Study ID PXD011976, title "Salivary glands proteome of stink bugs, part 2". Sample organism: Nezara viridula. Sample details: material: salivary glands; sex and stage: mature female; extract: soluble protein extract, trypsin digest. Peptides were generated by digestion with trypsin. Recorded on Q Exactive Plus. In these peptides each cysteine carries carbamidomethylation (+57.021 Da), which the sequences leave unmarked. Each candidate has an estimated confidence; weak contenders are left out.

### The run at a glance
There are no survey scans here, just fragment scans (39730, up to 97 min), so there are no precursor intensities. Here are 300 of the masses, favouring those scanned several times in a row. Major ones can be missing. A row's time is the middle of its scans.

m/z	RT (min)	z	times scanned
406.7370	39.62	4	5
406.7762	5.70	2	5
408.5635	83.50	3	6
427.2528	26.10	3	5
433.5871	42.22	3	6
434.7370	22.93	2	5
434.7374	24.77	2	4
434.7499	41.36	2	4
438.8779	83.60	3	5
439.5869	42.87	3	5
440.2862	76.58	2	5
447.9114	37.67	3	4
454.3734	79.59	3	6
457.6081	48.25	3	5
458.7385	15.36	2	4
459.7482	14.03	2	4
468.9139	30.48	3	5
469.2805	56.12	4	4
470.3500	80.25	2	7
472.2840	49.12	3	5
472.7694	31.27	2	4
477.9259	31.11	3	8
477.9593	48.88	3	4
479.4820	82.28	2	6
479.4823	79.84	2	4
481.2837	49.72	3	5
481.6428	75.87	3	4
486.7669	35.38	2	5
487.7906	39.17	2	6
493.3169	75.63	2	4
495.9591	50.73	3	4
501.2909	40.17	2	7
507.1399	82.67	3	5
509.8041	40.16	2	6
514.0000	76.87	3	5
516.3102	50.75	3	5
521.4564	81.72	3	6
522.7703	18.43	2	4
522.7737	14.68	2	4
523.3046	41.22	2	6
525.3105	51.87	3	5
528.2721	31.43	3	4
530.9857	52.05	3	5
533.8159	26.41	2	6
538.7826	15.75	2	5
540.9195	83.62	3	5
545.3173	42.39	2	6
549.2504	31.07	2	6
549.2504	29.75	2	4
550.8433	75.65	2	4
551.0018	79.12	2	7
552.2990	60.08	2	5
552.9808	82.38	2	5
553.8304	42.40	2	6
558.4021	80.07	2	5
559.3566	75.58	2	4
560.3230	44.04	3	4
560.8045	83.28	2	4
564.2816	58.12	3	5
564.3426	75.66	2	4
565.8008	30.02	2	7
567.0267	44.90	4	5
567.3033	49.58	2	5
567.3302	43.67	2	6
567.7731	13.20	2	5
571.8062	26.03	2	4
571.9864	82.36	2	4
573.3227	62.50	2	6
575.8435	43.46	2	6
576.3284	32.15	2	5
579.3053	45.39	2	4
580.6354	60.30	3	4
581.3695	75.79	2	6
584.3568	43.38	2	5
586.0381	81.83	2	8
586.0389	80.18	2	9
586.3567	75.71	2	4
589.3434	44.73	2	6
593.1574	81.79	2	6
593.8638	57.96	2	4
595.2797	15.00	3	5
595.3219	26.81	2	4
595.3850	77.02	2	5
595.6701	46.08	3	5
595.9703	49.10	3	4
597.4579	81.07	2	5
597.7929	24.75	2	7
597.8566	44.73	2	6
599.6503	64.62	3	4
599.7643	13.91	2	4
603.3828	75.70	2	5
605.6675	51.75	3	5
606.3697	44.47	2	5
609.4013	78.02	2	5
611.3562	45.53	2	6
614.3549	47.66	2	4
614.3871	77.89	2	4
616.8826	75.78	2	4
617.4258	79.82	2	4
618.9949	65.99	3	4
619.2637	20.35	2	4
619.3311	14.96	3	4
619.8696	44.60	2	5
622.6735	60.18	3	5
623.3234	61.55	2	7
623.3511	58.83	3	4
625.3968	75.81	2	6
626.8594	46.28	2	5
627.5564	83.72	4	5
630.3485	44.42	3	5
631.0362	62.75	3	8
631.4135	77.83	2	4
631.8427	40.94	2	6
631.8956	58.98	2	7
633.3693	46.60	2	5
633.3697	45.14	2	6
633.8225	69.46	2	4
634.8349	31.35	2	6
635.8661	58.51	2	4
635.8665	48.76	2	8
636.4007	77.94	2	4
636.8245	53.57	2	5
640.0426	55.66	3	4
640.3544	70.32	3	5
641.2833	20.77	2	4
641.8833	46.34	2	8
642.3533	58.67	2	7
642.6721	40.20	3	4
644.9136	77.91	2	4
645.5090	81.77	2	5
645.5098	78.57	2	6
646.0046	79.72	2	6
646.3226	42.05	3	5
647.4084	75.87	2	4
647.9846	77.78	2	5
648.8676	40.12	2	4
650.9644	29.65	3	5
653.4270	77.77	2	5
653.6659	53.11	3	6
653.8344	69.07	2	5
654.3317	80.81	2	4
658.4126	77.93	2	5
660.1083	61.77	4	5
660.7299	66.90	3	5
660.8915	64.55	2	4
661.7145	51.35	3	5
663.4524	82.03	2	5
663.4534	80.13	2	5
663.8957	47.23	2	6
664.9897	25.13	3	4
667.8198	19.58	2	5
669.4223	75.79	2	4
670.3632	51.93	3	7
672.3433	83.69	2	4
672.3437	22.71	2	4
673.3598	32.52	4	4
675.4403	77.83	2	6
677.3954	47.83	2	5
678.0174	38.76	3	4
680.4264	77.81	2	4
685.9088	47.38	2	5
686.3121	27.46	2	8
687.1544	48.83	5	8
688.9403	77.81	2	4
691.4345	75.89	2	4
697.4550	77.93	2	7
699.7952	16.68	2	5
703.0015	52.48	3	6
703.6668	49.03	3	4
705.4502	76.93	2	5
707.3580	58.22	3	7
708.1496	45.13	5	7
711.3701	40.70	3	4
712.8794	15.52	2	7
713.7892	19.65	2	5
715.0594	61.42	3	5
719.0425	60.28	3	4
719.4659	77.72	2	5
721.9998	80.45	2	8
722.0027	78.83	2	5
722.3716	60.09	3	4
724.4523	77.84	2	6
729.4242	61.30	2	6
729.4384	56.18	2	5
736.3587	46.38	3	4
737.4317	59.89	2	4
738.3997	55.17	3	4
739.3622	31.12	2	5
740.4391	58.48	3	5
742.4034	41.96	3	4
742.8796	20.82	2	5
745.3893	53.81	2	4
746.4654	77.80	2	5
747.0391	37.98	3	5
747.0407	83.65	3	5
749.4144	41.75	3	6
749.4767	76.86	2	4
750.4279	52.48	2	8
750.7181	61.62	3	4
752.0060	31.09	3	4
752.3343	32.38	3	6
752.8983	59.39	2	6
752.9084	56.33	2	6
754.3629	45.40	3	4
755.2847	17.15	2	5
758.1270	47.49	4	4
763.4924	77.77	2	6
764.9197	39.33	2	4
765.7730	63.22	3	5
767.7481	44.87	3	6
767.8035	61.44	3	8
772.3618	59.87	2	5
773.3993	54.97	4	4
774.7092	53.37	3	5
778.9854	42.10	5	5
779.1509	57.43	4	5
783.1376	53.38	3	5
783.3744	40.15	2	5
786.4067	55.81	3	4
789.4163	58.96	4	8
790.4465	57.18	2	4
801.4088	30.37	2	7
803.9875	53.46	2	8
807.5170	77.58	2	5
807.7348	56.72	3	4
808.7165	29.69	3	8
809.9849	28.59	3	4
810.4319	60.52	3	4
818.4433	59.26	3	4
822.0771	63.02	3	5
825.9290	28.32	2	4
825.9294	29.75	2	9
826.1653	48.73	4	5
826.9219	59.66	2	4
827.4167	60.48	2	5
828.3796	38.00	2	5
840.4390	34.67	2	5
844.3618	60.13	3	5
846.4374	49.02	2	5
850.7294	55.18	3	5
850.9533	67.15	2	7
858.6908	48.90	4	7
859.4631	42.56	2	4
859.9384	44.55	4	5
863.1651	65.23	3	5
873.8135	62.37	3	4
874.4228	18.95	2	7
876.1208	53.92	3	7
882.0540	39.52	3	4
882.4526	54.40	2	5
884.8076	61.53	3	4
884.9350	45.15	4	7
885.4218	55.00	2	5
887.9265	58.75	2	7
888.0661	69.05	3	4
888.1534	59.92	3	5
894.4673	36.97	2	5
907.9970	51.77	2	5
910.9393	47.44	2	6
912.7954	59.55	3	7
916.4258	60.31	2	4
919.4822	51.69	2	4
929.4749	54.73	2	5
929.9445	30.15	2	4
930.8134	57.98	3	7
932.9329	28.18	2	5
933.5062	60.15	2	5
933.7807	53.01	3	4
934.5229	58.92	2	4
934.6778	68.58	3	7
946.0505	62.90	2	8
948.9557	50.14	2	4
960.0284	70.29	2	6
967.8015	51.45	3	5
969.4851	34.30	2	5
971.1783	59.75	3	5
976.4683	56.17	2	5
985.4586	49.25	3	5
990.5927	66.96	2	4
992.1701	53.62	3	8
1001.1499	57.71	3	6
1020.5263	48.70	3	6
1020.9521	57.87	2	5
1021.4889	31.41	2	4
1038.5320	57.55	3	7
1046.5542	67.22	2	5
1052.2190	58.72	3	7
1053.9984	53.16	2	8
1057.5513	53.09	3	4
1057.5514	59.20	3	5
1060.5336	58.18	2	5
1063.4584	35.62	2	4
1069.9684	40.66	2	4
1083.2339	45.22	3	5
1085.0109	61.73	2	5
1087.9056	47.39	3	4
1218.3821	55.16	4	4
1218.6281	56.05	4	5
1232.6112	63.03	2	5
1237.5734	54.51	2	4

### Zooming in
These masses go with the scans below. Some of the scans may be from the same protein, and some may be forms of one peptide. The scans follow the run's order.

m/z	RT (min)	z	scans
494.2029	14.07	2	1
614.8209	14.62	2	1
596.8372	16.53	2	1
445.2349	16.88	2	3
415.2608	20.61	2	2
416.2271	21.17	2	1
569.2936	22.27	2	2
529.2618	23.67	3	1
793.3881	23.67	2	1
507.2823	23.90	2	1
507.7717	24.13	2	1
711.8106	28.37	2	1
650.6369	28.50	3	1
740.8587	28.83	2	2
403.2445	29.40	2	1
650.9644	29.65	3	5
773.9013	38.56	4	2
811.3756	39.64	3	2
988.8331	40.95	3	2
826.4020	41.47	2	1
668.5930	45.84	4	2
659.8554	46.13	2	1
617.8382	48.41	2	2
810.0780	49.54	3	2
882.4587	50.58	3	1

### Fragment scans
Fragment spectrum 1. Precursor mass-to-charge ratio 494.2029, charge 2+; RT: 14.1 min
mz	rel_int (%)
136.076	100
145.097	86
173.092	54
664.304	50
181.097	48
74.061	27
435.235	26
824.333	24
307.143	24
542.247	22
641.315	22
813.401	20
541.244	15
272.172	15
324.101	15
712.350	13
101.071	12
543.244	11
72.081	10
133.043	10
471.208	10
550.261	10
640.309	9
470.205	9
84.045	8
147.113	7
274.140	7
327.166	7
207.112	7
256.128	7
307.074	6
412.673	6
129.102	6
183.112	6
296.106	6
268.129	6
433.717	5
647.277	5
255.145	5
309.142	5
Top hit: YCNDYPR (confidence 99%)
From: Sorbitol dehydrogenase (NEZAVI_LOCUS14826, A0A9P0MX59)
Peaks accounted for: [(133.043, "imm C(cam)"), (136.076, "imm Y"), (255.145, "y(2)-NH3"), (272.172, "y(2)"), (296.106, "a(2)"), (324.101, "b(2)"), (412.673, "y(6)^2"), (435.235, "y(3)"), (550.261, "y(4)"), (647.277, "y(5)-NH3"), (664.304, "y(5)"), (824.333, "y(6)")]
Probably mixed in: TATAVAYCK (2+, m/z 492.74): y(1) 147.113, b(2) 173.092, b(3) 274.140, y(2) 307.143, y(3) 470.205, y(4) 541.244, y(5) 640.309

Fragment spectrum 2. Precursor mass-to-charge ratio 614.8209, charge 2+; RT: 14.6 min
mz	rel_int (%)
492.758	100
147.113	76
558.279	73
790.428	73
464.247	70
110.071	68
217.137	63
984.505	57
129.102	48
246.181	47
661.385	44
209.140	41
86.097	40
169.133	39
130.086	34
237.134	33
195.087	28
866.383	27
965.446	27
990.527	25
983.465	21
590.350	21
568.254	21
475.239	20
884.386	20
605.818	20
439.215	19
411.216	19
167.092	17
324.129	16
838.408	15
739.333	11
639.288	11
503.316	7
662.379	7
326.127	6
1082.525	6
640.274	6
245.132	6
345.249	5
Top hit: IMGHEASGTVVK (confidence 99%)
From: Sorbitol dehydrogenase (NEZAVI_LOCUS14826, A0A9P0MX59)
Peaks accounted for: [(86.097, "imm L/I"), (110.071, "imm H"), (129.102, "y(1)-H2O"), (130.086, "y(1)-NH3"), (147.113, "y(1)"), (167.092, "int(GH-CO)"), (195.087, "int(GH)"), (217.137, "a(2)"), (245.132, "b(2)"), (246.181, "y(2)"), (324.129, "int(GHE)"), (326.127, "int(MGH)"), (345.249, "y(3)"), (411.216, "a(4)"), (439.215, "b(4)"), (464.247, "y(9)^2"), (492.758, "y(10)^2"), (503.316, "y(5)"), (558.279, "y(11)^2"), (568.254, "b(5)"), (590.350, "y(6)"), (605.818, "precursor-H2O^2"), (639.288, "b(6)"), (661.385, "y(7)"), (790.428, "y(8)"), (866.383, "b(9)-H2O"), (884.386, "b(9)"), (965.446, "b(10)-H2O"), (983.465, "b(10)"), (984.505, "y(10)"), (1082.525, "b(11)")]

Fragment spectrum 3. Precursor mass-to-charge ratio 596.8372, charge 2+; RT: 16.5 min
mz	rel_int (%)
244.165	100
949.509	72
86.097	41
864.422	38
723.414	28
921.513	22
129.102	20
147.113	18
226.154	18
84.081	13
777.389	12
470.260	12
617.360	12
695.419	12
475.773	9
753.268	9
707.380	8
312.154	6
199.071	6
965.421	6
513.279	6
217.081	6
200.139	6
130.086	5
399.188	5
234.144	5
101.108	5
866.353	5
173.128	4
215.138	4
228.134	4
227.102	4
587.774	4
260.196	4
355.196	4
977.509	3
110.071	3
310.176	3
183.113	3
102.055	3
Top hit: LENRPIPEPK (confidence 99%)
From: Sorbitol dehydrogenase (NEZAVI_LOCUS14826, A0A9P0MX59)
Peaks accounted for: [(84.081, "imm K-NH3"), (86.097, "imm L/I"), (101.108, "imm K"), (102.055, "imm E"), (129.102, "y(1)-H2O"), (130.086, "y(1)-NH3"), (147.113, "y(1)"), (215.138, "a(2)"), (226.154, "y(2)-H2O"), (227.102, "int(PE)"), (244.165, "y(2)"), (355.196, "y(3)-H2O"), (470.260, "y(4)"), (475.773, "y(8)^2"), (513.279, "b(4)"), (695.419, "a(6)"), (723.414, "b(6)"), (921.513, "a(8)"), (949.509, "b(8)")]

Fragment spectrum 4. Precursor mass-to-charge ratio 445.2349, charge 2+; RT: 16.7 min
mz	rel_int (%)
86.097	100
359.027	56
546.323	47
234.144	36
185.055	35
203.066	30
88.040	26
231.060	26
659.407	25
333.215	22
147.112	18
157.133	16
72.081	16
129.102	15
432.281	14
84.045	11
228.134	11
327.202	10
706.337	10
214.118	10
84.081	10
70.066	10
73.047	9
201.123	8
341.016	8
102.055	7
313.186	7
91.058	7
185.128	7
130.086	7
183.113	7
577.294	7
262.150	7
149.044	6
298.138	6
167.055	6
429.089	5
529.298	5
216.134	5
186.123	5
Top hit: DDINVVSK (confidence 99%)
From: Sorbitol dehydrogenase (NEZAVI_LOCUS14826, A0A9P0MX59)
Peaks accounted for: [(72.081, "imm V"), (84.081, "imm K-NH3"), (86.097, "imm L/I"), (88.040, "a(1)"), (129.102, "y(1)-H2O"), (130.086, "y(1)-NH3"), (147.112, "y(1)"), (186.123, "int(NV-CO)"), (203.066, "a(2)"), (214.118, "int(NV)"), (216.134, "y(2)-H2O"), (228.134, "int(IN)"), (231.060, "b(2)"), (234.144, "y(2)"), (313.186, "int(NVV)"), (327.202, "int(INV)"), (333.215, "y(3)"), (432.281, "y(4)"), (529.298, "y(5)-NH3"), (546.323, "y(5)"), (659.407, "y(6)")]

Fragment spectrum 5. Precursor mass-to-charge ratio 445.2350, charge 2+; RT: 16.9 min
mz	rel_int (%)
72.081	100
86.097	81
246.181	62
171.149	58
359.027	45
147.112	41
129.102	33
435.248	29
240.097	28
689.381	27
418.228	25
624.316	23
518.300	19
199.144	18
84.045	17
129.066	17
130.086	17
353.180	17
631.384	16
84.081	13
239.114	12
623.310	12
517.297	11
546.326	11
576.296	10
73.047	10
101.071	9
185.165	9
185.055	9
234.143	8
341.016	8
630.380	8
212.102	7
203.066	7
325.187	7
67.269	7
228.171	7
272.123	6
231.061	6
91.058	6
Same precursor as scan 4 and at about the same time. The peaks in common include that scan's b(2), y(1), y(2) and y(5).
Top hit: DDINVVSK (confidence 95%)
From: Sorbitol dehydrogenase (NEZAVI_LOCUS14826, A0A9P0MX59)
Peaks accounted for: [(72.081, "imm V"), (84.081, "imm K-NH3"), (86.097, "imm L/I"), (129.102, "y(1)-H2O"), (130.086, "y(1)-NH3"), (147.112, "y(1)"), (203.066, "a(2)"), (231.061, "b(2)"), (234.143, "y(2)"), (546.326, "y(5)")]

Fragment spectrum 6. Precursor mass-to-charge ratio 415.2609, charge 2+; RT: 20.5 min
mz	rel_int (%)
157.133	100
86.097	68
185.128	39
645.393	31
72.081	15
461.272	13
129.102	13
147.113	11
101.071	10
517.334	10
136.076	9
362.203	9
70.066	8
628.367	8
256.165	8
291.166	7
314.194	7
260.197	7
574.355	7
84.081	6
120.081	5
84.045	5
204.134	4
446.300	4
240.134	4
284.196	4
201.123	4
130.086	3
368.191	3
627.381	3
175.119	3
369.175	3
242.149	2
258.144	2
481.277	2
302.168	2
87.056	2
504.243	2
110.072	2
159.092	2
Top hit: ALAIVASGK (confidence 99%)
From: Sorbitol dehydrogenase (NEZAVI_LOCUS14826, A0A9P0MX59)
Peaks accounted for: [(72.081, "imm V"), (84.081, "imm K-NH3"), (86.097, "imm L/I"), (129.102, "y(1)-H2O"), (130.086, "y(1)-NH3"), (147.113, "y(1)"), (157.133, "a(2)"), (185.128, "b(2)"), (204.134, "y(2)"), (240.134, "int(VAS-H2O)"), (256.165, "b(3)"), (258.144, "int(VAS)"), (284.196, "int(AIV)"), (291.166, "y(3)"), (314.194, "y(7)-H2O^2"), (362.203, "y(4)"), (461.272, "y(5)"), (574.355, "y(6)"), (627.381, "y(7)-H2O"), (628.367, "y(7)-NH3"), (645.393, "y(7)")]

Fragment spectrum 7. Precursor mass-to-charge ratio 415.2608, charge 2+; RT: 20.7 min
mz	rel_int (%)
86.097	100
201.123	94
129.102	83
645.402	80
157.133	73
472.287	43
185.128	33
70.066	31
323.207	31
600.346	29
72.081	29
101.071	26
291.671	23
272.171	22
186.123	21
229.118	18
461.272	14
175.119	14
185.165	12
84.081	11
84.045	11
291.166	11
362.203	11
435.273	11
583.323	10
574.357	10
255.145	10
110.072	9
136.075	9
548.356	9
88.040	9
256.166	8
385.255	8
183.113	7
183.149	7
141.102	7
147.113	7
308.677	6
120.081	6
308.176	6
Same precursor as scan 6 and at about the same time. Recurring here: that scan's b(2), b(3), y(1), y(3), y(4), y(5) and y(6).
Top hit: ALAIVASGK (confidence 99%)
From: Sorbitol dehydrogenase (NEZAVI_LOCUS14826, A0A9P0MX59)
Peaks accounted for: [(72.081, "imm V"), (84.081, "imm K-NH3"), (86.097, "imm L/I"), (129.102, "y(1)-H2O"), (147.113, "y(1)"), (157.133, "a(2)"), (185.128, "b(2)"), (186.123, "y(2)-H2O"), (256.166, "b(3)"), (291.166, "y(3)"), (362.203, "y(4)"), (461.272, "y(5)"), (574.357, "y(6)")]

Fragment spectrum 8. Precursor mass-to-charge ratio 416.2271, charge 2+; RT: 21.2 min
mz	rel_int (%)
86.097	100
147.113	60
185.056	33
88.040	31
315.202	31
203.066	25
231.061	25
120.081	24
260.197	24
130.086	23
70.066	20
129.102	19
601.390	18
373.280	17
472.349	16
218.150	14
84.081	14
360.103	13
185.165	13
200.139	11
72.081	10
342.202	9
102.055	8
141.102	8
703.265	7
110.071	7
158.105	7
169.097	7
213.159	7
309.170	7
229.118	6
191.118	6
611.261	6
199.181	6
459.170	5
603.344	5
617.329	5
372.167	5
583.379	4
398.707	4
Top hit: DDEVLIK (confidence 65%); or DDEVLLK (confidence 35%)
From: Sorbitol dehydrogenase (NEZAVI_LOCUS14826, A0A9P0MX59)
Peaks accounted for (best match): [(72.081, "imm V"), (84.081, "imm K-NH3"), (86.097, "imm L/I"), (88.040, "a(1)"), (102.055, "imm E"), (129.102, "y(1)-H2O"), (130.086, "y(1)-NH3"), (147.113, "y(1)"), (185.165, "int(VL-CO)"), (203.066, "a(2)"), (213.159, "int(VL)"), (229.118, "int(EV)"), (231.061, "b(2)"), (260.197, "y(2)"), (342.202, "int(EVL)"), (360.103, "b(3)"), (373.280, "y(3)"), (459.170, "b(4)"), (472.349, "y(4)"), (583.379, "y(5)-H2O"), (601.390, "y(5)")]

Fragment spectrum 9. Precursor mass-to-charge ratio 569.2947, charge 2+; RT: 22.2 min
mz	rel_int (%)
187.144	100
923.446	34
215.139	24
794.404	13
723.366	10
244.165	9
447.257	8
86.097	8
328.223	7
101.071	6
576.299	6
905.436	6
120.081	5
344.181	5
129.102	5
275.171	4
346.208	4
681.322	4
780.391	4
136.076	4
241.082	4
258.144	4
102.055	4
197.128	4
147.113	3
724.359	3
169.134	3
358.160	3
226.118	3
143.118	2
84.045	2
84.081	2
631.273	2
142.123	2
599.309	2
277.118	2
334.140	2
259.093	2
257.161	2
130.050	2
Top hit: TIEAFETAQK (confidence 99%)
From: Sorbitol dehydrogenase (NEZAVI_LOCUS14826, A0A9P0MX59)
Peaks accounted for: [(84.045, "imm E-H2O"), (84.081, "imm K-NH3"), (86.097, "imm L/I"), (101.071, "imm Q"), (102.055, "imm E"), (120.081, "imm F"), (129.102, "y(1)-H2O"), (147.113, "y(1)"), (187.144, "a(2)"), (197.128, "b(2)-H2O"), (215.139, "b(2)"), (257.161, "y(2)-H2O"), (258.144, "y(2)-NH3"), (275.171, "y(2)"), (277.118, "int(FE)"), (344.181, "b(3)"), (346.208, "y(3)"), (447.257, "y(4)"), (576.299, "y(5)"), (723.366, "y(6)"), (794.404, "y(7)"), (905.436, "y(8)-H2O"), (923.446, "y(8)")]

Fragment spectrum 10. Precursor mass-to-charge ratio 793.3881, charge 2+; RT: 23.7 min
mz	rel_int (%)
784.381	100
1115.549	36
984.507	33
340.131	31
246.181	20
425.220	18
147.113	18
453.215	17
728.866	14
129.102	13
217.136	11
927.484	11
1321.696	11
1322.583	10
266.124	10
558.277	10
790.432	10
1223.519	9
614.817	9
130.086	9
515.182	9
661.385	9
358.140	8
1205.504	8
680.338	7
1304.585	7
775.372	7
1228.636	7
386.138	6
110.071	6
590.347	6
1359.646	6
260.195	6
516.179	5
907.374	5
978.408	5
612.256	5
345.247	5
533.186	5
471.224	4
Against scan 2, the neutral mass is about 357.13 Da heavier. The peaks in common include scan 2's y(1), y(2), y(3), y(6), y(7), y(8), y(10) and y(11)^2.
Top hit: EPMIMGHEASGTVVK (confidence 99%)
From: Sorbitol dehydrogenase (NEZAVI_LOCUS14826, A0A9P0MX59)
Peaks accounted for: [(110.071, "imm H"), (129.102, "y(1)-H2O"), (130.086, "y(1)-NH3"), (147.113, "y(1)"), (246.181, "y(2)"), (340.131, "b(3)-H2O"), (345.247, "y(3)"), (358.140, "b(3)"), (453.215, "b(4)-H2O"), (471.224, "b(4)"), (558.277, "y(11)^2"), (590.347, "y(6)"), (612.256, "b(12)-H2O^2"), (614.817, "y(12)^2"), (661.385, "y(7)"), (680.338, "y(13)^2"), (728.866, "y(14)^2"), (784.381, "precursor-H2O^2"), (790.432, "y(8)"), (907.374, "b(8)-H2O"), (927.484, "y(9)"), (978.408, "b(9)-H2O"), (984.507, "y(10)"), (1115.549, "y(11)"), (1223.519, "b(12)-H2O"), (1228.636, "y(12)"), (1322.583, "b(13)-H2O")]

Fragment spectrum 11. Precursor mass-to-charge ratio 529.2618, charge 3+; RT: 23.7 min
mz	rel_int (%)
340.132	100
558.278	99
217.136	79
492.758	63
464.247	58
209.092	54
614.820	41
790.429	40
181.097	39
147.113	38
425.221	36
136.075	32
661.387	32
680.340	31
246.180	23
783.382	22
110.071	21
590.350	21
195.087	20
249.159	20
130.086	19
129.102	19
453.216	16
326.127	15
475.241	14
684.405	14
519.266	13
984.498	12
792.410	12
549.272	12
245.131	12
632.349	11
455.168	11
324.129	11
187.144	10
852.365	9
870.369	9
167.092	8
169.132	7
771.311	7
Same neutral mass as scan 10, at another charge and at about the same time. Shared peaks include scan 10's y(1), y(2), y(6), y(7), y(8), y(11)^2, y(12)^2 and y(13)^2.
Top hit: EPMIMGHEASGTVVK (confidence 99%)
From: Sorbitol dehydrogenase (NEZAVI_LOCUS14826, A0A9P0MX59)
Peaks accounted for: [(110.071, "imm H"), (129.102, "y(1)-H2O"), (130.086, "y(1)-NH3"), (147.113, "y(1)"), (167.092, "int(GH-CO)"), (195.087, "int(GH)"), (209.092, "b(2)-H2O"), (217.136, "int(MI-CO)"), (245.131, "int(MI)"), (246.180, "y(2)"), (324.129, "int(GHE)"), (326.127, "int(MGH)"), (340.132, "b(3)-H2O"), (453.216, "b(4)-H2O"), (455.168, "int(MGHE)"), (464.247, "y(9)^2"), (492.758, "y(10)^2"), (549.272, "y(11)-H2O^2"), (558.278, "y(11)^2"), (590.350, "y(6)"), (614.820, "y(12)^2"), (661.387, "y(7)"), (680.340, "y(13)^2"), (790.429, "y(8)")]

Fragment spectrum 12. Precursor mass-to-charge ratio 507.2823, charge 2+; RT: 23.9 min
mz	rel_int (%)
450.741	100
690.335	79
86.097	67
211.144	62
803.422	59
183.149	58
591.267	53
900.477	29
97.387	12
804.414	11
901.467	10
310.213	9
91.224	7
Top hit: IPLVNACAR (confidence 90%)
From: Sorbitol dehydrogenase (NEZAVI_LOCUS14826, A0A9P0MX59)
Peaks accounted for: [(86.097, "imm L/I"), (183.149, "a(2)"), (211.144, "b(2)"), (310.213, "int(PLV)"), (450.741, "y(8)^2"), (591.267, "y(5)"), (690.335, "y(6)"), (803.422, "y(7)"), (900.477, "y(8)")]

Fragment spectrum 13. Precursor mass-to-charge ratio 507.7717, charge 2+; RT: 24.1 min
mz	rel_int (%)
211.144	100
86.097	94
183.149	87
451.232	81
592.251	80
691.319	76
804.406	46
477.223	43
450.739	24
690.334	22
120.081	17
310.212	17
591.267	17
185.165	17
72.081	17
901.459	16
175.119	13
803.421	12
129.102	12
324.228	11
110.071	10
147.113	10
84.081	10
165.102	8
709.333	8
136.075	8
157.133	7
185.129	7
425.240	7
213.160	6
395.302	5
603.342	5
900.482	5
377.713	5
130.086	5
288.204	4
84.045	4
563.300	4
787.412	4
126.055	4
Compared with scan 12, the neutral mass is about 0.98 Da heavier. Recurring here: that scan's b(2). Shifted by that mass, divided by the ion's charge: scan 12's y(5) to 592.251, y(6) to 691.319, y(7) to 804.406, y(8) to 901.459, y(8)^2 to 451.232.
Top hit: IPLVN(deam)ACAR (confidence 98%)
From: Sorbitol dehydrogenase (NEZAVI_LOCUS14826, A0A9P0MX59)
Peaks accounted for: [(72.081, "imm V"), (86.097, "imm L/I"), (175.119, "y(1)"), (183.149, "a(2)"), (185.165, "int(LV-CO)"), (211.144, "b(2)"), (213.160, "int(LV)"), (310.212, "int(PLV)"), (324.228, "b(3)"), (425.240, "int(PLVN(deam))"), (451.232, "y(8)^2"), (477.223, "y(4)"), (592.251, "y(5)"), (691.319, "y(6)"), (804.406, "y(7)"), (901.459, "y(8)")]

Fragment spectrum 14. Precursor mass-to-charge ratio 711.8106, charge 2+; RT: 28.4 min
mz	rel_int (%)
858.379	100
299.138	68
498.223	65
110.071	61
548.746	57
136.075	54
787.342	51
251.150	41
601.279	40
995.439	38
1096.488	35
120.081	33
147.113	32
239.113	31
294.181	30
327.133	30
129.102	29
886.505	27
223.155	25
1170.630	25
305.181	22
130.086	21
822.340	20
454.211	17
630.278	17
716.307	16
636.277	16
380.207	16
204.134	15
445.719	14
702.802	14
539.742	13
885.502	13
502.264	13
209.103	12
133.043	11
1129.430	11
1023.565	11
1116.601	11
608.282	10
Top hit: YYTHAADFCFK (confidence 99%)
From: Sorbitol dehydrogenase (NEZAVI_LOCUS14826, A0A9P0MX59)
Peaks accounted for: [(110.071, "imm H"), (120.081, "imm F"), (129.102, "y(1)-H2O"), (130.086, "y(1)-NH3"), (133.043, "imm C(cam)"), (136.075, "imm Y"), (147.113, "y(1)"), (209.103, "int(HA)"), (239.113, "int(TH)"), (294.181, "y(2)"), (299.138, "a(2)"), (327.133, "b(2)"), (454.211, "y(3)"), (498.223, "y(8)^2"), (539.742, "y(9)-H2O^2"), (548.746, "y(9)^2"), (601.279, "y(4)"), (608.282, "a(5)"), (630.278, "y(10)^2"), (636.277, "b(5)"), (702.802, "precursor-H2O^2"), (716.307, "y(5)"), (787.342, "y(6)"), (822.340, "b(7)"), (858.379, "y(7)"), (995.439, "y(8)"), (1096.488, "y(9)"), (1129.430, "b(9)")]

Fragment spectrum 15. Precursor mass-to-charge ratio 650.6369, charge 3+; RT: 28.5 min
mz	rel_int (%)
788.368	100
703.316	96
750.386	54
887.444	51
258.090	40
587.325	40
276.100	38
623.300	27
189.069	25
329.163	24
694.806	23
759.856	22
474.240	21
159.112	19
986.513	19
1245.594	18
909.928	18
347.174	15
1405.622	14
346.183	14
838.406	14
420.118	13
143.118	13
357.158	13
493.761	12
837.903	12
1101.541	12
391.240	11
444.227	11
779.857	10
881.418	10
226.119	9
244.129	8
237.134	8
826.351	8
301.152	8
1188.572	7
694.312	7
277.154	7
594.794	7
Top hit: MGSVGICGSDVHYLQNGR (confidence 99%)
From: Sorbitol dehydrogenase (NEZAVI_LOCUS14826, A0A9P0MX59)
Peaks accounted for: [(189.069, "b(2)"), (226.119, "int(GSV-H2O)"), (237.134, "int(VH)"), (244.129, "int(GSV)"), (258.090, "b(3)-H2O"), (276.100, "b(3)"), (277.154, "int(YL)"), (301.152, "int(GSVG)"), (346.183, "y(3)"), (357.158, "b(4)-H2O"), (420.118, "int(CGSD)"), (444.227, "y(7)^2"), (474.240, "y(4)"), (493.761, "y(8)^2"), (587.325, "y(5)"), (594.794, "y(10)^2"), (623.300, "y(11)^2"), (694.312, "y(12)-H2O^2"), (694.806, "y(12)-NH3^2"), (703.316, "y(12)^2"), (750.386, "y(6)"), (759.856, "y(13)^2"), (779.857, "y(14)-NH3^2"), (788.368, "y(14)^2"), (837.903, "y(15)^2"), (838.406, "y(15)^2 iso1"), (881.418, "y(16)^2"), (887.444, "y(7)"), (909.928, "y(17)^2"), (986.513, "y(8)"), (1101.541, "y(9)"), (1188.572, "y(10)"), (1245.594, "y(11)"), (1405.622, "y(12)")]

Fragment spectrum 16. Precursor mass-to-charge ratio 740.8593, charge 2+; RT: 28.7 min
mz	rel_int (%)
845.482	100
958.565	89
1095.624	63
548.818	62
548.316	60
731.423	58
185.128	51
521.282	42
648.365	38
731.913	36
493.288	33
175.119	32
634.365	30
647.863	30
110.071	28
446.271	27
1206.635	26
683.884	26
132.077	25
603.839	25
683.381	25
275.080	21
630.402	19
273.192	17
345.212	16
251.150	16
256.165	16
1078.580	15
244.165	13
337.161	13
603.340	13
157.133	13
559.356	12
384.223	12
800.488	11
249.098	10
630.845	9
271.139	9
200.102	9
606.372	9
Top hit: NCGADYTLQITPK (confidence 90%)
From: Sorbitol dehydrogenase (NEZAVI_LOCUS14826, A0A9P0MX59)
Peaks accounted for: [(244.165, "y(2)"), (275.080, "b(2)"), (345.212, "y(3)"), (800.488, "y(7)"), (1078.580, "y(9)"), (1206.635, "y(11)")]
Probably mixed in: IAAQHLNTAISALR (2+, m/z 739.92): y(1) 175.119, b(2) 185.128, b(3) 256.165, b(4) 384.223, y(4) 446.271, b(5) 521.282, y(5) 559.356, b(6) 634.365, y(8) 845.482, y(9) 958.565, y(10) 1095.624

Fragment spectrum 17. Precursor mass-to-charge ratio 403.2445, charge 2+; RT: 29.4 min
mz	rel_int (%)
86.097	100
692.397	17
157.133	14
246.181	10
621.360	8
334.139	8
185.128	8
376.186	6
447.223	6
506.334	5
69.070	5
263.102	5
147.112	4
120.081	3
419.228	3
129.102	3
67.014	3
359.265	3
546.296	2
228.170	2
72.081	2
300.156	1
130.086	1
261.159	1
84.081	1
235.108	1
Top hit: IADFIVK (confidence 99%)
From: Sorbitol dehydrogenase (NEZAVI_LOCUS14826, A0A9P0MX59)
Peaks accounted for: [(72.081, "imm V"), (84.081, "imm K-NH3"), (86.097, "imm L/I"), (120.081, "imm F"), (129.102, "y(1)-H2O"), (130.086, "y(1)-NH3"), (147.112, "y(1)"), (157.133, "a(2)"), (185.128, "b(2)"), (228.170, "y(2)-H2O"), (235.108, "int(DF-CO)"), (246.181, "y(2)"), (261.159, "int(FI)"), (263.102, "int(DF)"), (300.156, "b(3)"), (334.139, "int(ADF)"), (359.265, "y(3)"), (376.186, "int(DFI)"), (419.228, "a(4)"), (447.223, "b(4)"), (506.334, "y(4)"), (621.360, "y(5)"), (692.397, "y(6)")]

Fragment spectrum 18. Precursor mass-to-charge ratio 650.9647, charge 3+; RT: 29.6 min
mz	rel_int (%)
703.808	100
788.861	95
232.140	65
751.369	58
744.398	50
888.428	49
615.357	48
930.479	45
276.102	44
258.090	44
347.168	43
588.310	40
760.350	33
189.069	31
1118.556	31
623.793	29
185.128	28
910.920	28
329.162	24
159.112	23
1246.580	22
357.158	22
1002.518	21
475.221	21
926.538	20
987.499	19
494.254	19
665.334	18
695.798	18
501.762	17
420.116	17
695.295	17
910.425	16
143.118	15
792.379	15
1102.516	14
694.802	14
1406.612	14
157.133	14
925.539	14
Relative to scan 15, the neutral mass is about 0.98 Da heavier. Recurring here: that scan's b(2) and b(3). Shifted by that mass: scan 15's y(3) to 347.168, y(4) to 475.221, y(5) to 588.310, y(6) to 751.369, y(7) to 888.428.
Top hit: MGSVGICGSDVHYLQN(deam)GR (confidence 99%)
From: Sorbitol dehydrogenase (NEZAVI_LOCUS14826, A0A9P0MX59)
Peaks accounted for: [(189.069, "b(2)"), (232.140, "y(2)"), (258.090, "b(3)-H2O"), (276.102, "b(3)"), (347.168, "y(3)"), (357.158, "b(4)-H2O"), (420.116, "int(CGSD)"), (475.221, "y(4)"), (494.254, "y(8)^2"), (588.310, "y(5)"), (623.793, "y(11)^2"), (694.802, "y(12)-H2O^2"), (695.295, "y(12)-NH3^2"), (695.798, "y(12)-NH3^2 iso1"), (703.808, "y(12)^2"), (751.369, "y(6)"), (760.350, "y(13)^2"), (788.861, "y(14)^2"), (888.428, "y(7)"), (910.425, "y(17)^2"), (910.920, "y(17)^2 iso1"), (987.499, "y(8)"), (1102.516, "y(9)"), (1246.580, "y(11)"), (1406.612, "y(12)")]

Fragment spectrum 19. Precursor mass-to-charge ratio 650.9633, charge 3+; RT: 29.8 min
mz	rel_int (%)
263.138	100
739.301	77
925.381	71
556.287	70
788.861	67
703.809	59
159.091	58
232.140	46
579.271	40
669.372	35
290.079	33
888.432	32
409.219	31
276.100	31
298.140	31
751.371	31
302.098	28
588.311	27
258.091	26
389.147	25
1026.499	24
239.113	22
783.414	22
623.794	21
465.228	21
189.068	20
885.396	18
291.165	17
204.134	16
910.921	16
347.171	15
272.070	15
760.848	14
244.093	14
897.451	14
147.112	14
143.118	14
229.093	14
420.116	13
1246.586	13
The same precursor as scan 18 and at about the same time. Shared peaks include scan 18's y(3), y(5), y(6), y(7), y(11), y(11)^2, y(12)^2 and y(14)^2.
Top hit: MGSVGICGSDVHYLQN(deam)GR (confidence 99%)
From: Sorbitol dehydrogenase (NEZAVI_LOCUS14826, A0A9P0MX59)
Peaks accounted for: [(189.068, "b(2)"), (232.140, "y(2)"), (258.091, "b(3)-H2O"), (276.100, "b(3)"), (347.171, "y(3)"), (420.116, "int(CGSD)"), (588.311, "y(5)"), (623.794, "y(11)^2"), (703.809, "y(12)^2"), (751.371, "y(6)"), (788.861, "y(14)^2"), (888.432, "y(7)"), (1246.586, "y(11)")]

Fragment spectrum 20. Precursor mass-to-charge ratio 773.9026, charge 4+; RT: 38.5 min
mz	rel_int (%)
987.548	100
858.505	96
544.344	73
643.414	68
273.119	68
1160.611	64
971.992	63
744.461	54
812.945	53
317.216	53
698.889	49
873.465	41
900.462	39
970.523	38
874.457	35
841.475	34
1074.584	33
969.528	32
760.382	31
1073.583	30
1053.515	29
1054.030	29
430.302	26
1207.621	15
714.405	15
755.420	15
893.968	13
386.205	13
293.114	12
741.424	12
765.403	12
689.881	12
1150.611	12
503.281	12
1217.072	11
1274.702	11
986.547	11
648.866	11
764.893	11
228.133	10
Top hit: KIEETLGEKPGITIDCTGYENTVNIGLK (confidence 99%)
From: Sorbitol dehydrogenase (NEZAVI_LOCUS14826, A0A9P0MX59)
Peaks accounted for: [(228.133, "int(NI)"), (293.114, "int(YE)"), (317.216, "y(3)"), (430.302, "y(4)"), (544.344, "y(5)"), (643.414, "y(6)"), (689.881, "b(13)-H2O^2"), (698.889, "b(13)^2"), (714.405, "b(6)"), (744.461, "y(7)"), (812.945, "b(15)^2"), (841.475, "y(8)-NH3"), (858.505, "y(8)"), (900.462, "b(8)"), (969.528, "y(9)-H2O"), (970.523, "y(9)-NH3"), (971.992, "b(18)^2"), (987.548, "y(9)"), (1053.515, "b(19)^2"), (1150.611, "y(10)"), (1207.621, "y(11)"), (1217.072, "b(22)-NH3^2")]

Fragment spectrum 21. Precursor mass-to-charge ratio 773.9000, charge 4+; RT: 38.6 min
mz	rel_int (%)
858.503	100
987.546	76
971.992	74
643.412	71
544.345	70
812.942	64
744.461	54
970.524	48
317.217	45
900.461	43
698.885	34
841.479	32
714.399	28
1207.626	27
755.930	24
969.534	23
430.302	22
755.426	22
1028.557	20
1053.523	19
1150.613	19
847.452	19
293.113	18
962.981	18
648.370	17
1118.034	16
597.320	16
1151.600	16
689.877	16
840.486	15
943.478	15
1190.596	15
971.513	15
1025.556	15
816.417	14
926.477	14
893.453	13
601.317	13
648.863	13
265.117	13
Same precursor as scan 20 and at about the same time. The peaks in common include that scan's y(4), y(5), y(6), y(7), y(8), y(9), y(10) and y(11).
Top hit: KIEETLGEKPGITIDCTGYENTVNIGLK (confidence 99%)
From: Sorbitol dehydrogenase (NEZAVI_LOCUS14826, A0A9P0MX59)
Peaks accounted for: [(265.117, "int(YE-CO)"), (293.113, "int(YE)"), (317.217, "y(3)"), (430.302, "y(4)"), (544.345, "y(5)"), (597.320, "int(PGITID)"), (601.317, "b(5)"), (643.412, "y(6)"), (648.370, "b(12)^2"), (689.877, "b(13)-H2O^2"), (698.885, "b(13)^2"), (714.399, "b(6)"), (744.461, "y(7)"), (755.426, "b(14)^2"), (755.930, "b(14)^2 iso1"), (812.942, "b(15)^2"), (840.486, "y(8)-H2O"), (841.479, "y(8)-NH3"), (858.503, "y(8)"), (900.461, "b(8)"), (943.478, "b(17)^2"), (962.981, "b(18)-H2O^2"), (969.534, "y(9)-H2O"), (970.524, "y(9)-NH3"), (971.992, "b(18)^2"), (987.546, "y(9)"), (1028.557, "b(9)"), (1053.523, "b(19)^2"), (1118.034, "b(20)^2"), (1150.613, "y(10)"), (1190.596, "y(11)-NH3"), (1207.626, "y(11)")]

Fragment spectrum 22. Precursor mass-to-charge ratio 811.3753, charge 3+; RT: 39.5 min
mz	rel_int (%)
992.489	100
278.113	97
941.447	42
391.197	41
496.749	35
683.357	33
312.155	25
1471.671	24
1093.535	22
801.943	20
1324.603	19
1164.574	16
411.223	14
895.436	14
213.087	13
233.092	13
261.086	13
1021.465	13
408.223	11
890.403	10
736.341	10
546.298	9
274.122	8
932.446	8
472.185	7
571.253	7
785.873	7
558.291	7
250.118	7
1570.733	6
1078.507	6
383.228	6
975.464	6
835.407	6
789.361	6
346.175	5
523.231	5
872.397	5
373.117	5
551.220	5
Top hit: YNLCPDVVFCATPPDHGNLSR (confidence 99%)
From: Sorbitol dehydrogenase (NEZAVI_LOCUS14826, A0A9P0MX59)
Peaks accounted for: [(213.087, "int(PD)"), (250.118, "a(2)"), (261.086, "b(2)-NH3"), (274.122, "int(LC)"), (278.113, "b(2)"), (312.155, "int(PDV)"), (373.117, "int(CPD)"), (391.197, "b(3)"), (411.223, "int(PDVV)"), (472.185, "int(CPDV)"), (496.749, "y(9)^2"), (546.298, "y(5)"), (558.291, "int(PDVVF)"), (683.357, "y(6)"), (736.341, "y(13)^2"), (785.873, "y(14)^2"), (835.407, "y(15)^2"), (895.436, "y(8)"), (932.446, "y(17)-H2O^2"), (941.447, "y(17)^2"), (975.464, "y(9)-NH3"), (992.489, "y(9)"), (1021.465, "y(18)^2"), (1093.535, "y(10)"), (1164.574, "y(11)"), (1324.603, "y(12)"), (1471.671, "y(13)"), (1570.733, "y(14)")]

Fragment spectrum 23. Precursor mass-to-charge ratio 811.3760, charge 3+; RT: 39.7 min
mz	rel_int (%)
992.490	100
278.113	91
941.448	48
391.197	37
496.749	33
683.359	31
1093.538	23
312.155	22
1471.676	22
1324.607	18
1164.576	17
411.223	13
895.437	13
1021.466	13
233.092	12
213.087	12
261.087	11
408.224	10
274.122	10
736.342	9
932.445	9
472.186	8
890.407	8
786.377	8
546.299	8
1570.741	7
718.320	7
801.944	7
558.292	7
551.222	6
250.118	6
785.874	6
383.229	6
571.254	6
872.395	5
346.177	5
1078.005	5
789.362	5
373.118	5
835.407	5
Same precursor as scan 22 and at about the same time. The peaks in common include that scan's y(12), y(13), y(13)^2, y(14), y(14)^2, y(15)^2, y(17)^2 and y(18)^2.
Top hit: YNLCPDVVFCATPPDHGNLSR (confidence 99%)
From: Sorbitol dehydrogenase (NEZAVI_LOCUS14826, A0A9P0MX59)
Peaks accounted for: [(213.087, "int(PD)"), (250.118, "a(2)"), (261.087, "b(2)-NH3"), (274.122, "int(LC)"), (278.113, "b(2)"), (312.155, "int(PDV)"), (373.118, "int(CPD)"), (391.197, "b(3)"), (411.223, "int(PDVV)"), (472.186, "int(CPDV)"), (496.749, "y(9)^2"), (546.299, "y(5)"), (558.292, "int(PDVVF)"), (683.359, "y(6)"), (718.320, "int(PDVVFC)"), (736.342, "y(13)^2"), (785.874, "y(14)^2"), (786.377, "y(14)^2 iso1"), (835.407, "y(15)^2"), (895.437, "y(8)"), (932.445, "y(17)-H2O^2"), (941.448, "y(17)^2"), (992.490, "y(9)"), (1021.466, "y(18)^2"), (1078.005, "y(19)^2"), (1093.538, "y(10)"), (1164.576, "y(11)"), (1324.607, "y(12)"), (1471.676, "y(13)"), (1570.741, "y(14)")]

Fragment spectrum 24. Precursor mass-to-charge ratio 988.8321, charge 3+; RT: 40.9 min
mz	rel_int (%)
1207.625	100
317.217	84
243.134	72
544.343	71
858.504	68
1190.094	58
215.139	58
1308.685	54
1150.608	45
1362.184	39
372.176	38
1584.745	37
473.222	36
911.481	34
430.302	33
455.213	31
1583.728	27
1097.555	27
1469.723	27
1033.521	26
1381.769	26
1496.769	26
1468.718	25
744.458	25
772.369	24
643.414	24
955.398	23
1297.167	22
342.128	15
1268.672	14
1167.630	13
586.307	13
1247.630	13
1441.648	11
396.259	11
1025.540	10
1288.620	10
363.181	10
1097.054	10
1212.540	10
Relative to scan 21, this peptide measures about 128.10 Da lighter. Recurring here: scan 21's y(3), y(4), y(5), y(6), y(7), y(8), y(10) and y(11). Shifted by that mass: that scan's b(5) to 473.222 (b(4) here), b(6) to 586.307 (b(5) here), b(8) to 772.369 (b(7) here).
Top hit: IEETLGEKPGITIDCTGYENTVNIGLK (confidence 99%)
From: Sorbitol dehydrogenase (NEZAVI_LOCUS14826, A0A9P0MX59)
Peaks accounted for: [(215.139, "a(2)"), (243.134, "b(2)"), (317.217, "y(3)"), (372.176, "b(3)"), (396.259, "int(KPGI)"), (430.302, "y(4)"), (455.213, "b(4)-H2O"), (473.222, "b(4)"), (544.343, "y(5)"), (586.307, "b(5)"), (643.414, "y(6)"), (744.458, "y(7)"), (772.369, "b(7)"), (858.504, "y(8)"), (1097.054, "y(20)^2"), (1150.608, "y(10)"), (1167.630, "b(11)"), (1190.094, "y(22)^2"), (1207.625, "y(11)"), (1268.672, "b(12)"), (1297.167, "y(24)^2"), (1308.685, "y(12)"), (1381.769, "b(13)"), (1468.718, "y(13)"), (1469.723, "y(13) iso1"), (1496.769, "b(14)"), (1583.728, "y(14)")]

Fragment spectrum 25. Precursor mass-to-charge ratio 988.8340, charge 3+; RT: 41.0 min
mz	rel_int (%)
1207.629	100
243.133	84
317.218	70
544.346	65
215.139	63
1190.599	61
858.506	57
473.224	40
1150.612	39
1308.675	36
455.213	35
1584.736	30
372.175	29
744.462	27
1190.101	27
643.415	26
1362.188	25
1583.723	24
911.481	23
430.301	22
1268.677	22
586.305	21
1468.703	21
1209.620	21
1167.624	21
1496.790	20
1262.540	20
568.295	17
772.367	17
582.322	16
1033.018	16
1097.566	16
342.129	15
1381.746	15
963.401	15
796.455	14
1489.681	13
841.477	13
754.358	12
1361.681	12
The same precursor as scan 24 and at about the same time. Shared peaks include that scan's y(7), y(8), y(10), y(11), y(12), y(13), y(14) and y(22)^2.
Top hit: IEETLGEKPGITIDCTGYENTVNIGLK (confidence 99%)
From: Sorbitol dehydrogenase (NEZAVI_LOCUS14826, A0A9P0MX59)
Peaks accounted for: [(215.139, "a(2)"), (243.133, "b(2)"), (317.218, "y(3)"), (372.175, "b(3)"), (430.301, "y(4)"), (455.213, "b(4)-H2O"), (473.224, "b(4)"), (544.346, "y(5)"), (568.295, "b(5)-H2O"), (586.305, "b(5)"), (643.415, "y(6)"), (744.462, "y(7)"), (754.358, "b(7)-H2O"), (772.367, "b(7)"), (841.477, "y(8)-NH3"), (858.506, "y(8)"), (1033.018, "y(19)^2"), (1150.612, "y(10)"), (1167.624, "b(11)"), (1190.101, "y(22)^2"), (1190.599, "y(11)-NH3"), (1207.629, "y(11)"), (1268.677, "b(12)"), (1308.675, "y(12)"), (1361.681, "y(25)^2"), (1362.188, "y(25)^2 iso1"), (1381.746, "b(13)"), (1468.703, "y(13)"), (1496.790, "b(14)"), (1583.723, "y(14)"), (1584.736, "y(14) iso1")]

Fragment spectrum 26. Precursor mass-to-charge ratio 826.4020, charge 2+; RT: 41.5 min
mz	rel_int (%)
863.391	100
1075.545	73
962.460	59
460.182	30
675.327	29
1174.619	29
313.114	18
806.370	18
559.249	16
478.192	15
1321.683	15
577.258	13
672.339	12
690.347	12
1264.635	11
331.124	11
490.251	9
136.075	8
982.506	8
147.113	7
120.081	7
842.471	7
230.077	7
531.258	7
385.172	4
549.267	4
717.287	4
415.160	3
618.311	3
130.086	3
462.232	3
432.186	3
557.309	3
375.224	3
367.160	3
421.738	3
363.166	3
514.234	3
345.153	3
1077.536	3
Top hit: N(deam)GGTFVLVGMGQDEVK (confidence 99%)
From: Sorbitol dehydrogenase (NEZAVI_LOCUS14826, A0A9P0MX59)
Peaks accounted for: [(120.081, "imm F"), (130.086, "y(1)-NH3"), (147.113, "y(1)"), (230.077, "b(3)"), (313.114, "b(4)-H2O"), (331.124, "b(4)"), (363.166, "int(GGTF)"), (375.224, "y(3)"), (460.182, "b(5)-H2O"), (478.192, "b(5)"), (490.251, "y(4)"), (549.267, "a(6)"), (559.249, "b(6)-H2O"), (577.258, "b(6)"), (618.311, "y(5)"), (672.339, "b(7)-H2O"), (675.327, "y(6)"), (690.347, "b(7)"), (806.370, "y(7)"), (863.391, "y(8)"), (962.460, "y(9)"), (1075.545, "y(10)"), (1174.619, "y(11)"), (1321.683, "y(12)")]

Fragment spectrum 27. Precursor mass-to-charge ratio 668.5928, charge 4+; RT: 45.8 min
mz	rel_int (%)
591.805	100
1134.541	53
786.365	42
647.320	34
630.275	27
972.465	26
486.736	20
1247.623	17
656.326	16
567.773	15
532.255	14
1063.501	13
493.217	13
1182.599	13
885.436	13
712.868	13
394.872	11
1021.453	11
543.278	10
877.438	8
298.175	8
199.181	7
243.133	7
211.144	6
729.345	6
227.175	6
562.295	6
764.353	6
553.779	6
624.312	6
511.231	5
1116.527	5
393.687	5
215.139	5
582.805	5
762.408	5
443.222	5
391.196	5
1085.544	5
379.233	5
Top hit: LPDHVSLDEGALLEPLSVGVHACSR (confidence 99%)
From: Sorbitol dehydrogenase (NEZAVI_LOCUS14826, A0A9P0MX59)
Peaks accounted for: [(199.181, "int(LL-CO)"), (211.144, "b(2)"), (215.139, "int(LE-CO)"), (227.175, "int(LL)"), (243.133, "int(LE)"), (298.175, "a(3)"), (393.687, "y(7)^2"), (394.872, "y(11)^3"), (443.222, "y(8)^2"), (486.736, "y(9)^2"), (493.217, "y(4)"), (532.255, "b(10)^2"), (543.278, "y(10)^2"), (562.295, "b(5)"), (567.773, "b(11)^2"), (582.805, "y(11)-H2O^2"), (591.805, "y(11)^2"), (624.312, "b(12)^2"), (630.275, "y(5)"), (647.320, "y(12)-H2O^2"), (656.326, "y(12)^2"), (712.868, "y(13)^2"), (729.345, "y(6)"), (762.408, "b(7)"), (786.365, "y(7)"), (877.438, "b(8)"), (885.436, "y(8)"), (972.465, "y(9)"), (1063.501, "b(10)"), (1085.544, "y(10)"), (1116.527, "b(11)-H2O"), (1134.541, "b(11)"), (1182.599, "y(11)"), (1247.623, "b(12)")]

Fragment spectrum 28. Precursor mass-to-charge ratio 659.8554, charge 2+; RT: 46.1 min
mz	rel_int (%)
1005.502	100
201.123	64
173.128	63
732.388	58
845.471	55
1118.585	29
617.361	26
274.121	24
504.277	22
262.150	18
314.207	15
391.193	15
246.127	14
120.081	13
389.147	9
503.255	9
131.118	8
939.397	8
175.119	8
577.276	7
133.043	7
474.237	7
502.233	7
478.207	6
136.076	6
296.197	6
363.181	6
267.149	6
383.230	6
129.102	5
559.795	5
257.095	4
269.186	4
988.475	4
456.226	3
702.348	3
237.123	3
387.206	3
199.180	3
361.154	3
Top hit: SLICLDIIESR (confidence 99%)
From: Sorbitol dehydrogenase (NEZAVI_LOCUS14826, A0A9P0MX59)
Peaks accounted for: [(133.043, "imm C(cam)"), (173.128, "a(2)"), (175.119, "y(1)"), (201.123, "b(2)"), (246.127, "int(IC-CO)"), (262.150, "y(2)"), (274.121, "int(IC)"), (296.197, "b(3)-H2O"), (314.207, "b(3)"), (387.206, "int(LIC)"), (389.147, "int(CLD)"), (391.193, "y(3)"), (456.226, "b(4)-H2O"), (474.237, "b(4)"), (502.233, "int(ICLD)"), (503.255, "y(8)^2"), (504.277, "y(4)"), (559.795, "y(9)^2"), (617.361, "y(5)"), (702.348, "b(6)"), (732.388, "y(6)"), (845.471, "y(7)"), (988.475, "y(8)-NH3"), (1005.502, "y(8)"), (1118.585, "y(9)")]

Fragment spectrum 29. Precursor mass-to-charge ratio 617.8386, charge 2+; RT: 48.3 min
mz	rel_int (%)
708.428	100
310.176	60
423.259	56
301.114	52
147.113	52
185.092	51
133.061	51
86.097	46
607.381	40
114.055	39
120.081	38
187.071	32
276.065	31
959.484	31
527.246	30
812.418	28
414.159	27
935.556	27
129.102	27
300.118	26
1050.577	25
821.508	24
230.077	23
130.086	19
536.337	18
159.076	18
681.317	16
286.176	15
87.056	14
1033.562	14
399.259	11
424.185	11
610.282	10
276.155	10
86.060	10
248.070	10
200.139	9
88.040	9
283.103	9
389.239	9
Top hit: (ac)-AADNLTAILYK (confidence 99%)
From: Sorbitol dehydrogenase (NEZAVI_LOCUS14826, A0A9P0MX59)
Peaks accounted for: [(86.060, "a(1)"), (86.097, "imm L/I"), (87.056, "imm N"), (88.040, "imm D"), (114.055, "b(1)"), (129.102, "y(1)-H2O"), (130.086, "y(1)-NH3"), (147.113, "y(1)"), (159.076, "int(AD-CO)"), (185.092, "b(2)"), (187.071, "int(AD)"), (230.077, "int(DN)"), (286.176, "int(LTA)"), (300.118, "b(3)"), (301.114, "int(ADN)"), (310.176, "y(2)"), (399.259, "int(LTAI)"), (414.159, "b(4)"), (423.259, "y(3)"), (527.246, "b(5)"), (607.381, "y(5)"), (610.282, "b(6)-H2O"), (681.317, "b(7)-H2O"), (708.428, "y(6)"), (812.418, "b(8)"), (821.508, "y(7)"), (935.556, "y(8)"), (1033.562, "y(9)-NH3"), (1050.577, "y(9)")]

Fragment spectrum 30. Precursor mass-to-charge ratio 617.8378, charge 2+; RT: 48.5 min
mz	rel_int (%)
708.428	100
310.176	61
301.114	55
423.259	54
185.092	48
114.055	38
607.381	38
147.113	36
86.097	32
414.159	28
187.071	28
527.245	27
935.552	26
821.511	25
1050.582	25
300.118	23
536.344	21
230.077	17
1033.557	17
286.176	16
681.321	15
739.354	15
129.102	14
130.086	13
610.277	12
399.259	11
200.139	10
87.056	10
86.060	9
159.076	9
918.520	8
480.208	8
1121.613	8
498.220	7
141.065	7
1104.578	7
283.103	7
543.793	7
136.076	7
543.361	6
The same precursor as scan 29 and at about the same time. The peaks in common include that scan's y(1), y(2), y(3), y(5), y(6), y(7), y(8) and y(9).
Top hit: (ac)-AADNLTAILYK (confidence 99%)
From: Sorbitol dehydrogenase (NEZAVI_LOCUS14826, A0A9P0MX59)
Peaks accounted for: [(86.060, "a(1)"), (86.097, "imm L/I"), (87.056, "imm N"), (114.055, "b(1)"), (129.102, "y(1)-H2O"), (130.086, "y(1)-NH3"), (136.076, "imm Y"), (147.113, "y(1)"), (159.076, "int(AD-CO)"), (185.092, "b(2)"), (187.071, "int(AD)"), (230.077, "int(DN)"), (286.176, "int(LTA)"), (300.118, "b(3)"), (301.114, "int(ADN)"), (310.176, "y(2)"), (399.259, "int(LTAI)"), (414.159, "b(4)"), (423.259, "y(3)"), (527.245, "b(5)"), (536.344, "y(4)"), (607.381, "y(5)"), (610.277, "b(6)-H2O"), (681.321, "b(7)-H2O"), (708.428, "y(6)"), (821.511, "y(7)"), (918.520, "y(8)-NH3"), (935.552, "y(8)"), (1033.557, "y(9)-NH3"), (1050.582, "y(9)"), (1121.613, "y(10)")]

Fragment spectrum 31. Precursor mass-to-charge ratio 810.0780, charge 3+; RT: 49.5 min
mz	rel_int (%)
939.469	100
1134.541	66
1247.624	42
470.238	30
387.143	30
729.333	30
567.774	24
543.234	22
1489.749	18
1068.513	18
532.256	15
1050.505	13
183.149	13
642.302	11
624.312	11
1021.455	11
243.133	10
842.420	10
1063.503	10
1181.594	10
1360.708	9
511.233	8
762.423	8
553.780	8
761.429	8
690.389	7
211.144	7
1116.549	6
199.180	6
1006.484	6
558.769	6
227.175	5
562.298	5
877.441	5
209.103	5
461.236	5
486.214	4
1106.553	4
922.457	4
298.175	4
Against scan 27, the neutral mass is about 243.13 Da lighter. The peaks in common include that scan's b(5), b(8), b(10), b(10)^2, b(11), b(11)^2, b(12) and b(12)^2. Shifted by that mass: scan 27's y(5) to 387.143 (y(3) here), y(6) to 486.214 (y(4) here), y(7) to 543.234 (y(5) here), y(8) to 642.302 (y(6) here), y(9) to 729.333 (y(7) here).
Top hit: LPDHVSLDEGALLEPLSVGVHAC (confidence 99%)
From: Sorbitol dehydrogenase (NEZAVI_LOCUS14826, A0A9P0MX59)
Peaks accounted for: [(183.149, "a(2)"), (199.180, "int(LL-CO)"), (209.103, "int(HA)"), (211.144, "b(2)"), (227.175, "int(LL)"), (243.133, "int(LE)"), (298.175, "a(3)"), (387.143, "y(3)"), (461.236, "y(9)-H2O^2"), (470.238, "y(9)^2"), (486.214, "y(4)"), (532.256, "b(10)^2"), (543.234, "y(5)"), (558.769, "b(11)-H2O^2"), (562.298, "b(5)"), (567.774, "b(11)^2"), (624.312, "b(12)^2"), (642.302, "y(6)"), (729.333, "y(7)"), (842.420, "y(8)"), (877.441, "b(8)"), (939.469, "y(9)"), (1006.484, "b(9)"), (1050.505, "y(10)-H2O"), (1063.503, "b(10)"), (1068.513, "y(10)"), (1106.553, "a(11)"), (1134.541, "b(11)"), (1181.594, "y(11)"), (1247.624, "b(12)"), (1360.708, "b(13)"), (1489.749, "b(14)")]

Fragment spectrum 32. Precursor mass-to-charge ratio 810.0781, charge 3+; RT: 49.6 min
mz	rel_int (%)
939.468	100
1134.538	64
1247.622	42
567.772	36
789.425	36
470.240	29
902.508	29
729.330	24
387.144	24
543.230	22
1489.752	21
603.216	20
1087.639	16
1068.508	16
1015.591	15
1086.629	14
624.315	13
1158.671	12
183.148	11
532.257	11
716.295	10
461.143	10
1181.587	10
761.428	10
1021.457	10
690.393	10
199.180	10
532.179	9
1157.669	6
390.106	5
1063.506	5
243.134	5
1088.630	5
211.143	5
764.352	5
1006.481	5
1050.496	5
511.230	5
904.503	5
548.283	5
The same precursor as scan 31 and at about the same time. Recurring here: scan 31's b(14), y(3), y(5), y(7), y(9), y(9)^2, y(10) and y(11).
Top hit: LPDHVSLDEGALLEPLSVGVHAC (confidence 90%)
From: Sorbitol dehydrogenase (NEZAVI_LOCUS14826, A0A9P0MX59)
Peaks accounted for: [(183.148, "a(2)"), (211.143, "b(2)"), (243.134, "int(LE)"), (387.144, "y(3)"), (470.240, "y(9)^2"), (532.257, "b(10)^2"), (543.230, "y(5)"), (567.772, "b(11)^2"), (624.315, "b(12)^2"), (729.330, "y(7)"), (939.468, "y(9)"), (1006.481, "b(9)"), (1050.496, "y(10)-H2O"), (1063.506, "b(10)"), (1068.508, "y(10)"), (1134.538, "b(11)"), (1181.587, "y(11)"), (1247.622, "b(12)"), (1489.752, "b(14)")]

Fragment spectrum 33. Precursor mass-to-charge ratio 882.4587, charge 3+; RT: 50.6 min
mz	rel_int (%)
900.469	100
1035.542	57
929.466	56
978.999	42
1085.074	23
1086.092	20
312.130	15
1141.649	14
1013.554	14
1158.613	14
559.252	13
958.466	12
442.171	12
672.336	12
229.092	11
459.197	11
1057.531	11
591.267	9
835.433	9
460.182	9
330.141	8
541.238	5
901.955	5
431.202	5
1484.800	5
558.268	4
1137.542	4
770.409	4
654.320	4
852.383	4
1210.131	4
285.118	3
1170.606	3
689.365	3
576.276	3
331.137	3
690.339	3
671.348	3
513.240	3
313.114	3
Compared with scan 12, the neutral mass is about 1631.80 Da heavier. The peaks in common include that scan's y(5), y(6) and y(8).
Top hit: NGGTFVLVGMGQDEVKIPLVNACAR (confidence 99%)
From: Sorbitol dehydrogenase (NEZAVI_LOCUS14826, A0A9P0MX59)
Peaks accounted for: [(229.092, "b(3)"), (312.130, "b(4)-H2O"), (313.114, "b(4)-NH3"), (330.141, "b(4)"), (459.197, "b(5)-H2O"), (460.182, "b(5)-NH3"), (558.268, "b(6)-H2O"), (559.252, "b(6)-NH3"), (576.276, "b(6)"), (591.267, "y(5)"), (671.348, "b(7)-H2O"), (672.336, "b(7)-NH3"), (689.365, "b(7)"), (690.339, "y(6)"), (770.409, "b(8)-H2O"), (835.433, "y(15)^2"), (900.469, "y(8)"), (929.466, "y(17)^2"), (978.999, "y(18)^2"), (1013.554, "y(9)"), (1035.542, "y(19)^2"), (1085.074, "b(21)^2"), (1141.649, "y(10)"), (1158.613, "y(21)^2"), (1484.800, "y(13)")]

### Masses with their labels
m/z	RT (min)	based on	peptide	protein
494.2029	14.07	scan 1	YCNDYPR	Sorbitol dehydrogenase (A0A9P0MX59)
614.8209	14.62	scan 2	IMGHEASGTVVK	Sorbitol dehydrogenase (A0A9P0MX59)
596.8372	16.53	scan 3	LENRPIPEPK	Sorbitol dehydrogenase (A0A9P0MX59)
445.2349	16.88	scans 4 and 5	DDINVVSK	Sorbitol dehydrogenase (A0A9P0MX59)
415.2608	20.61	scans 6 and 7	ALAIVASGK	Sorbitol dehydrogenase (A0A9P0MX59)
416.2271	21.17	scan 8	DDEVLIK (I or L uncertain)	Sorbitol dehydrogenase (A0A9P0MX59)
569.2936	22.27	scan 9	TIEAFETAQK	Sorbitol dehydrogenase (A0A9P0MX59)
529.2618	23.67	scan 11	EPMIMGHEASGTVVK	Sorbitol dehydrogenase (A0A9P0MX59)
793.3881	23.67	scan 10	EPMIMGHEASGTVVK	Sorbitol dehydrogenase (A0A9P0MX59)
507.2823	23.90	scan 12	IPLVNACAR	Sorbitol dehydrogenase (A0A9P0MX59)
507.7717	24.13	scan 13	IPLVN(deam)ACAR	Sorbitol dehydrogenase (A0A9P0MX59)
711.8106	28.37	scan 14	YYTHAADFCFK	Sorbitol dehydrogenase (A0A9P0MX59)
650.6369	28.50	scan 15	MGSVGICGSDVHYLQNGR	Sorbitol dehydrogenase (A0A9P0MX59)
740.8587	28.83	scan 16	NCGADYTLQITPK	Sorbitol dehydrogenase (A0A9P0MX59)
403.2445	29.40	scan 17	IADFIVK	Sorbitol dehydrogenase (A0A9P0MX59)
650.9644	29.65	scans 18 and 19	MGSVGICGSDVHYLQN(deam)GR	Sorbitol dehydrogenase (A0A9P0MX59)
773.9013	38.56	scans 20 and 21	KIEETLGEKPGITIDCTGYENTVNIGLK	Sorbitol dehydrogenase (A0A9P0MX59)
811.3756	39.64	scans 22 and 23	YNLCPDVVFCATPPDHGNLSR	Sorbitol dehydrogenase (A0A9P0MX59)
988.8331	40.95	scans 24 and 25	IEETLGEKPGITIDCTGYENTVNIGLK	Sorbitol dehydrogenase (A0A9P0MX59)
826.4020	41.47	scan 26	N(deam)GGTFVLVGMGQDEVK	Sorbitol dehydrogenase (A0A9P0MX59)
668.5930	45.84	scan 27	LPDHVSLDEGALLEPLSVGVHACSR	Sorbitol dehydrogenase (A0A9P0MX59)
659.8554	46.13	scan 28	SLICLDIIESR	Sorbitol dehydrogenase (A0A9P0MX59)
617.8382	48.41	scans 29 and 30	(ac)-AADNLTAILYK	Sorbitol dehydrogenase (A0A9P0MX59)
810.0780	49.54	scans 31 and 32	LPDHVSLDEGALLEPLSVGVHAC	Sorbitol dehydrogenase (A0A9P0MX59)
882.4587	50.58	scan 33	NGGTFVLVGMGQDEVKIPLVNACAR	Sorbitol dehydrogenase (A0A9P0MX59)

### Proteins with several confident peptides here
- Scans 1, 2, 3, 4, 5, 6, 7, 8, 9, 10, 11, 12, 13, 14, 15, 16, 17, 18, 19, 20, 21, 22, 23, 24, 25, 26, 27, 28, 29, 30, 31, 32 and 33: 22 peptides of Sorbitol dehydrogenase (NEZAVI_LOCUS14826, A0A9P0MX59). These scans cover residues 2-12, 18-74, 107-163, 195-205, 211-259, 263-287, 297-312 and 328-337 of its 350 residues.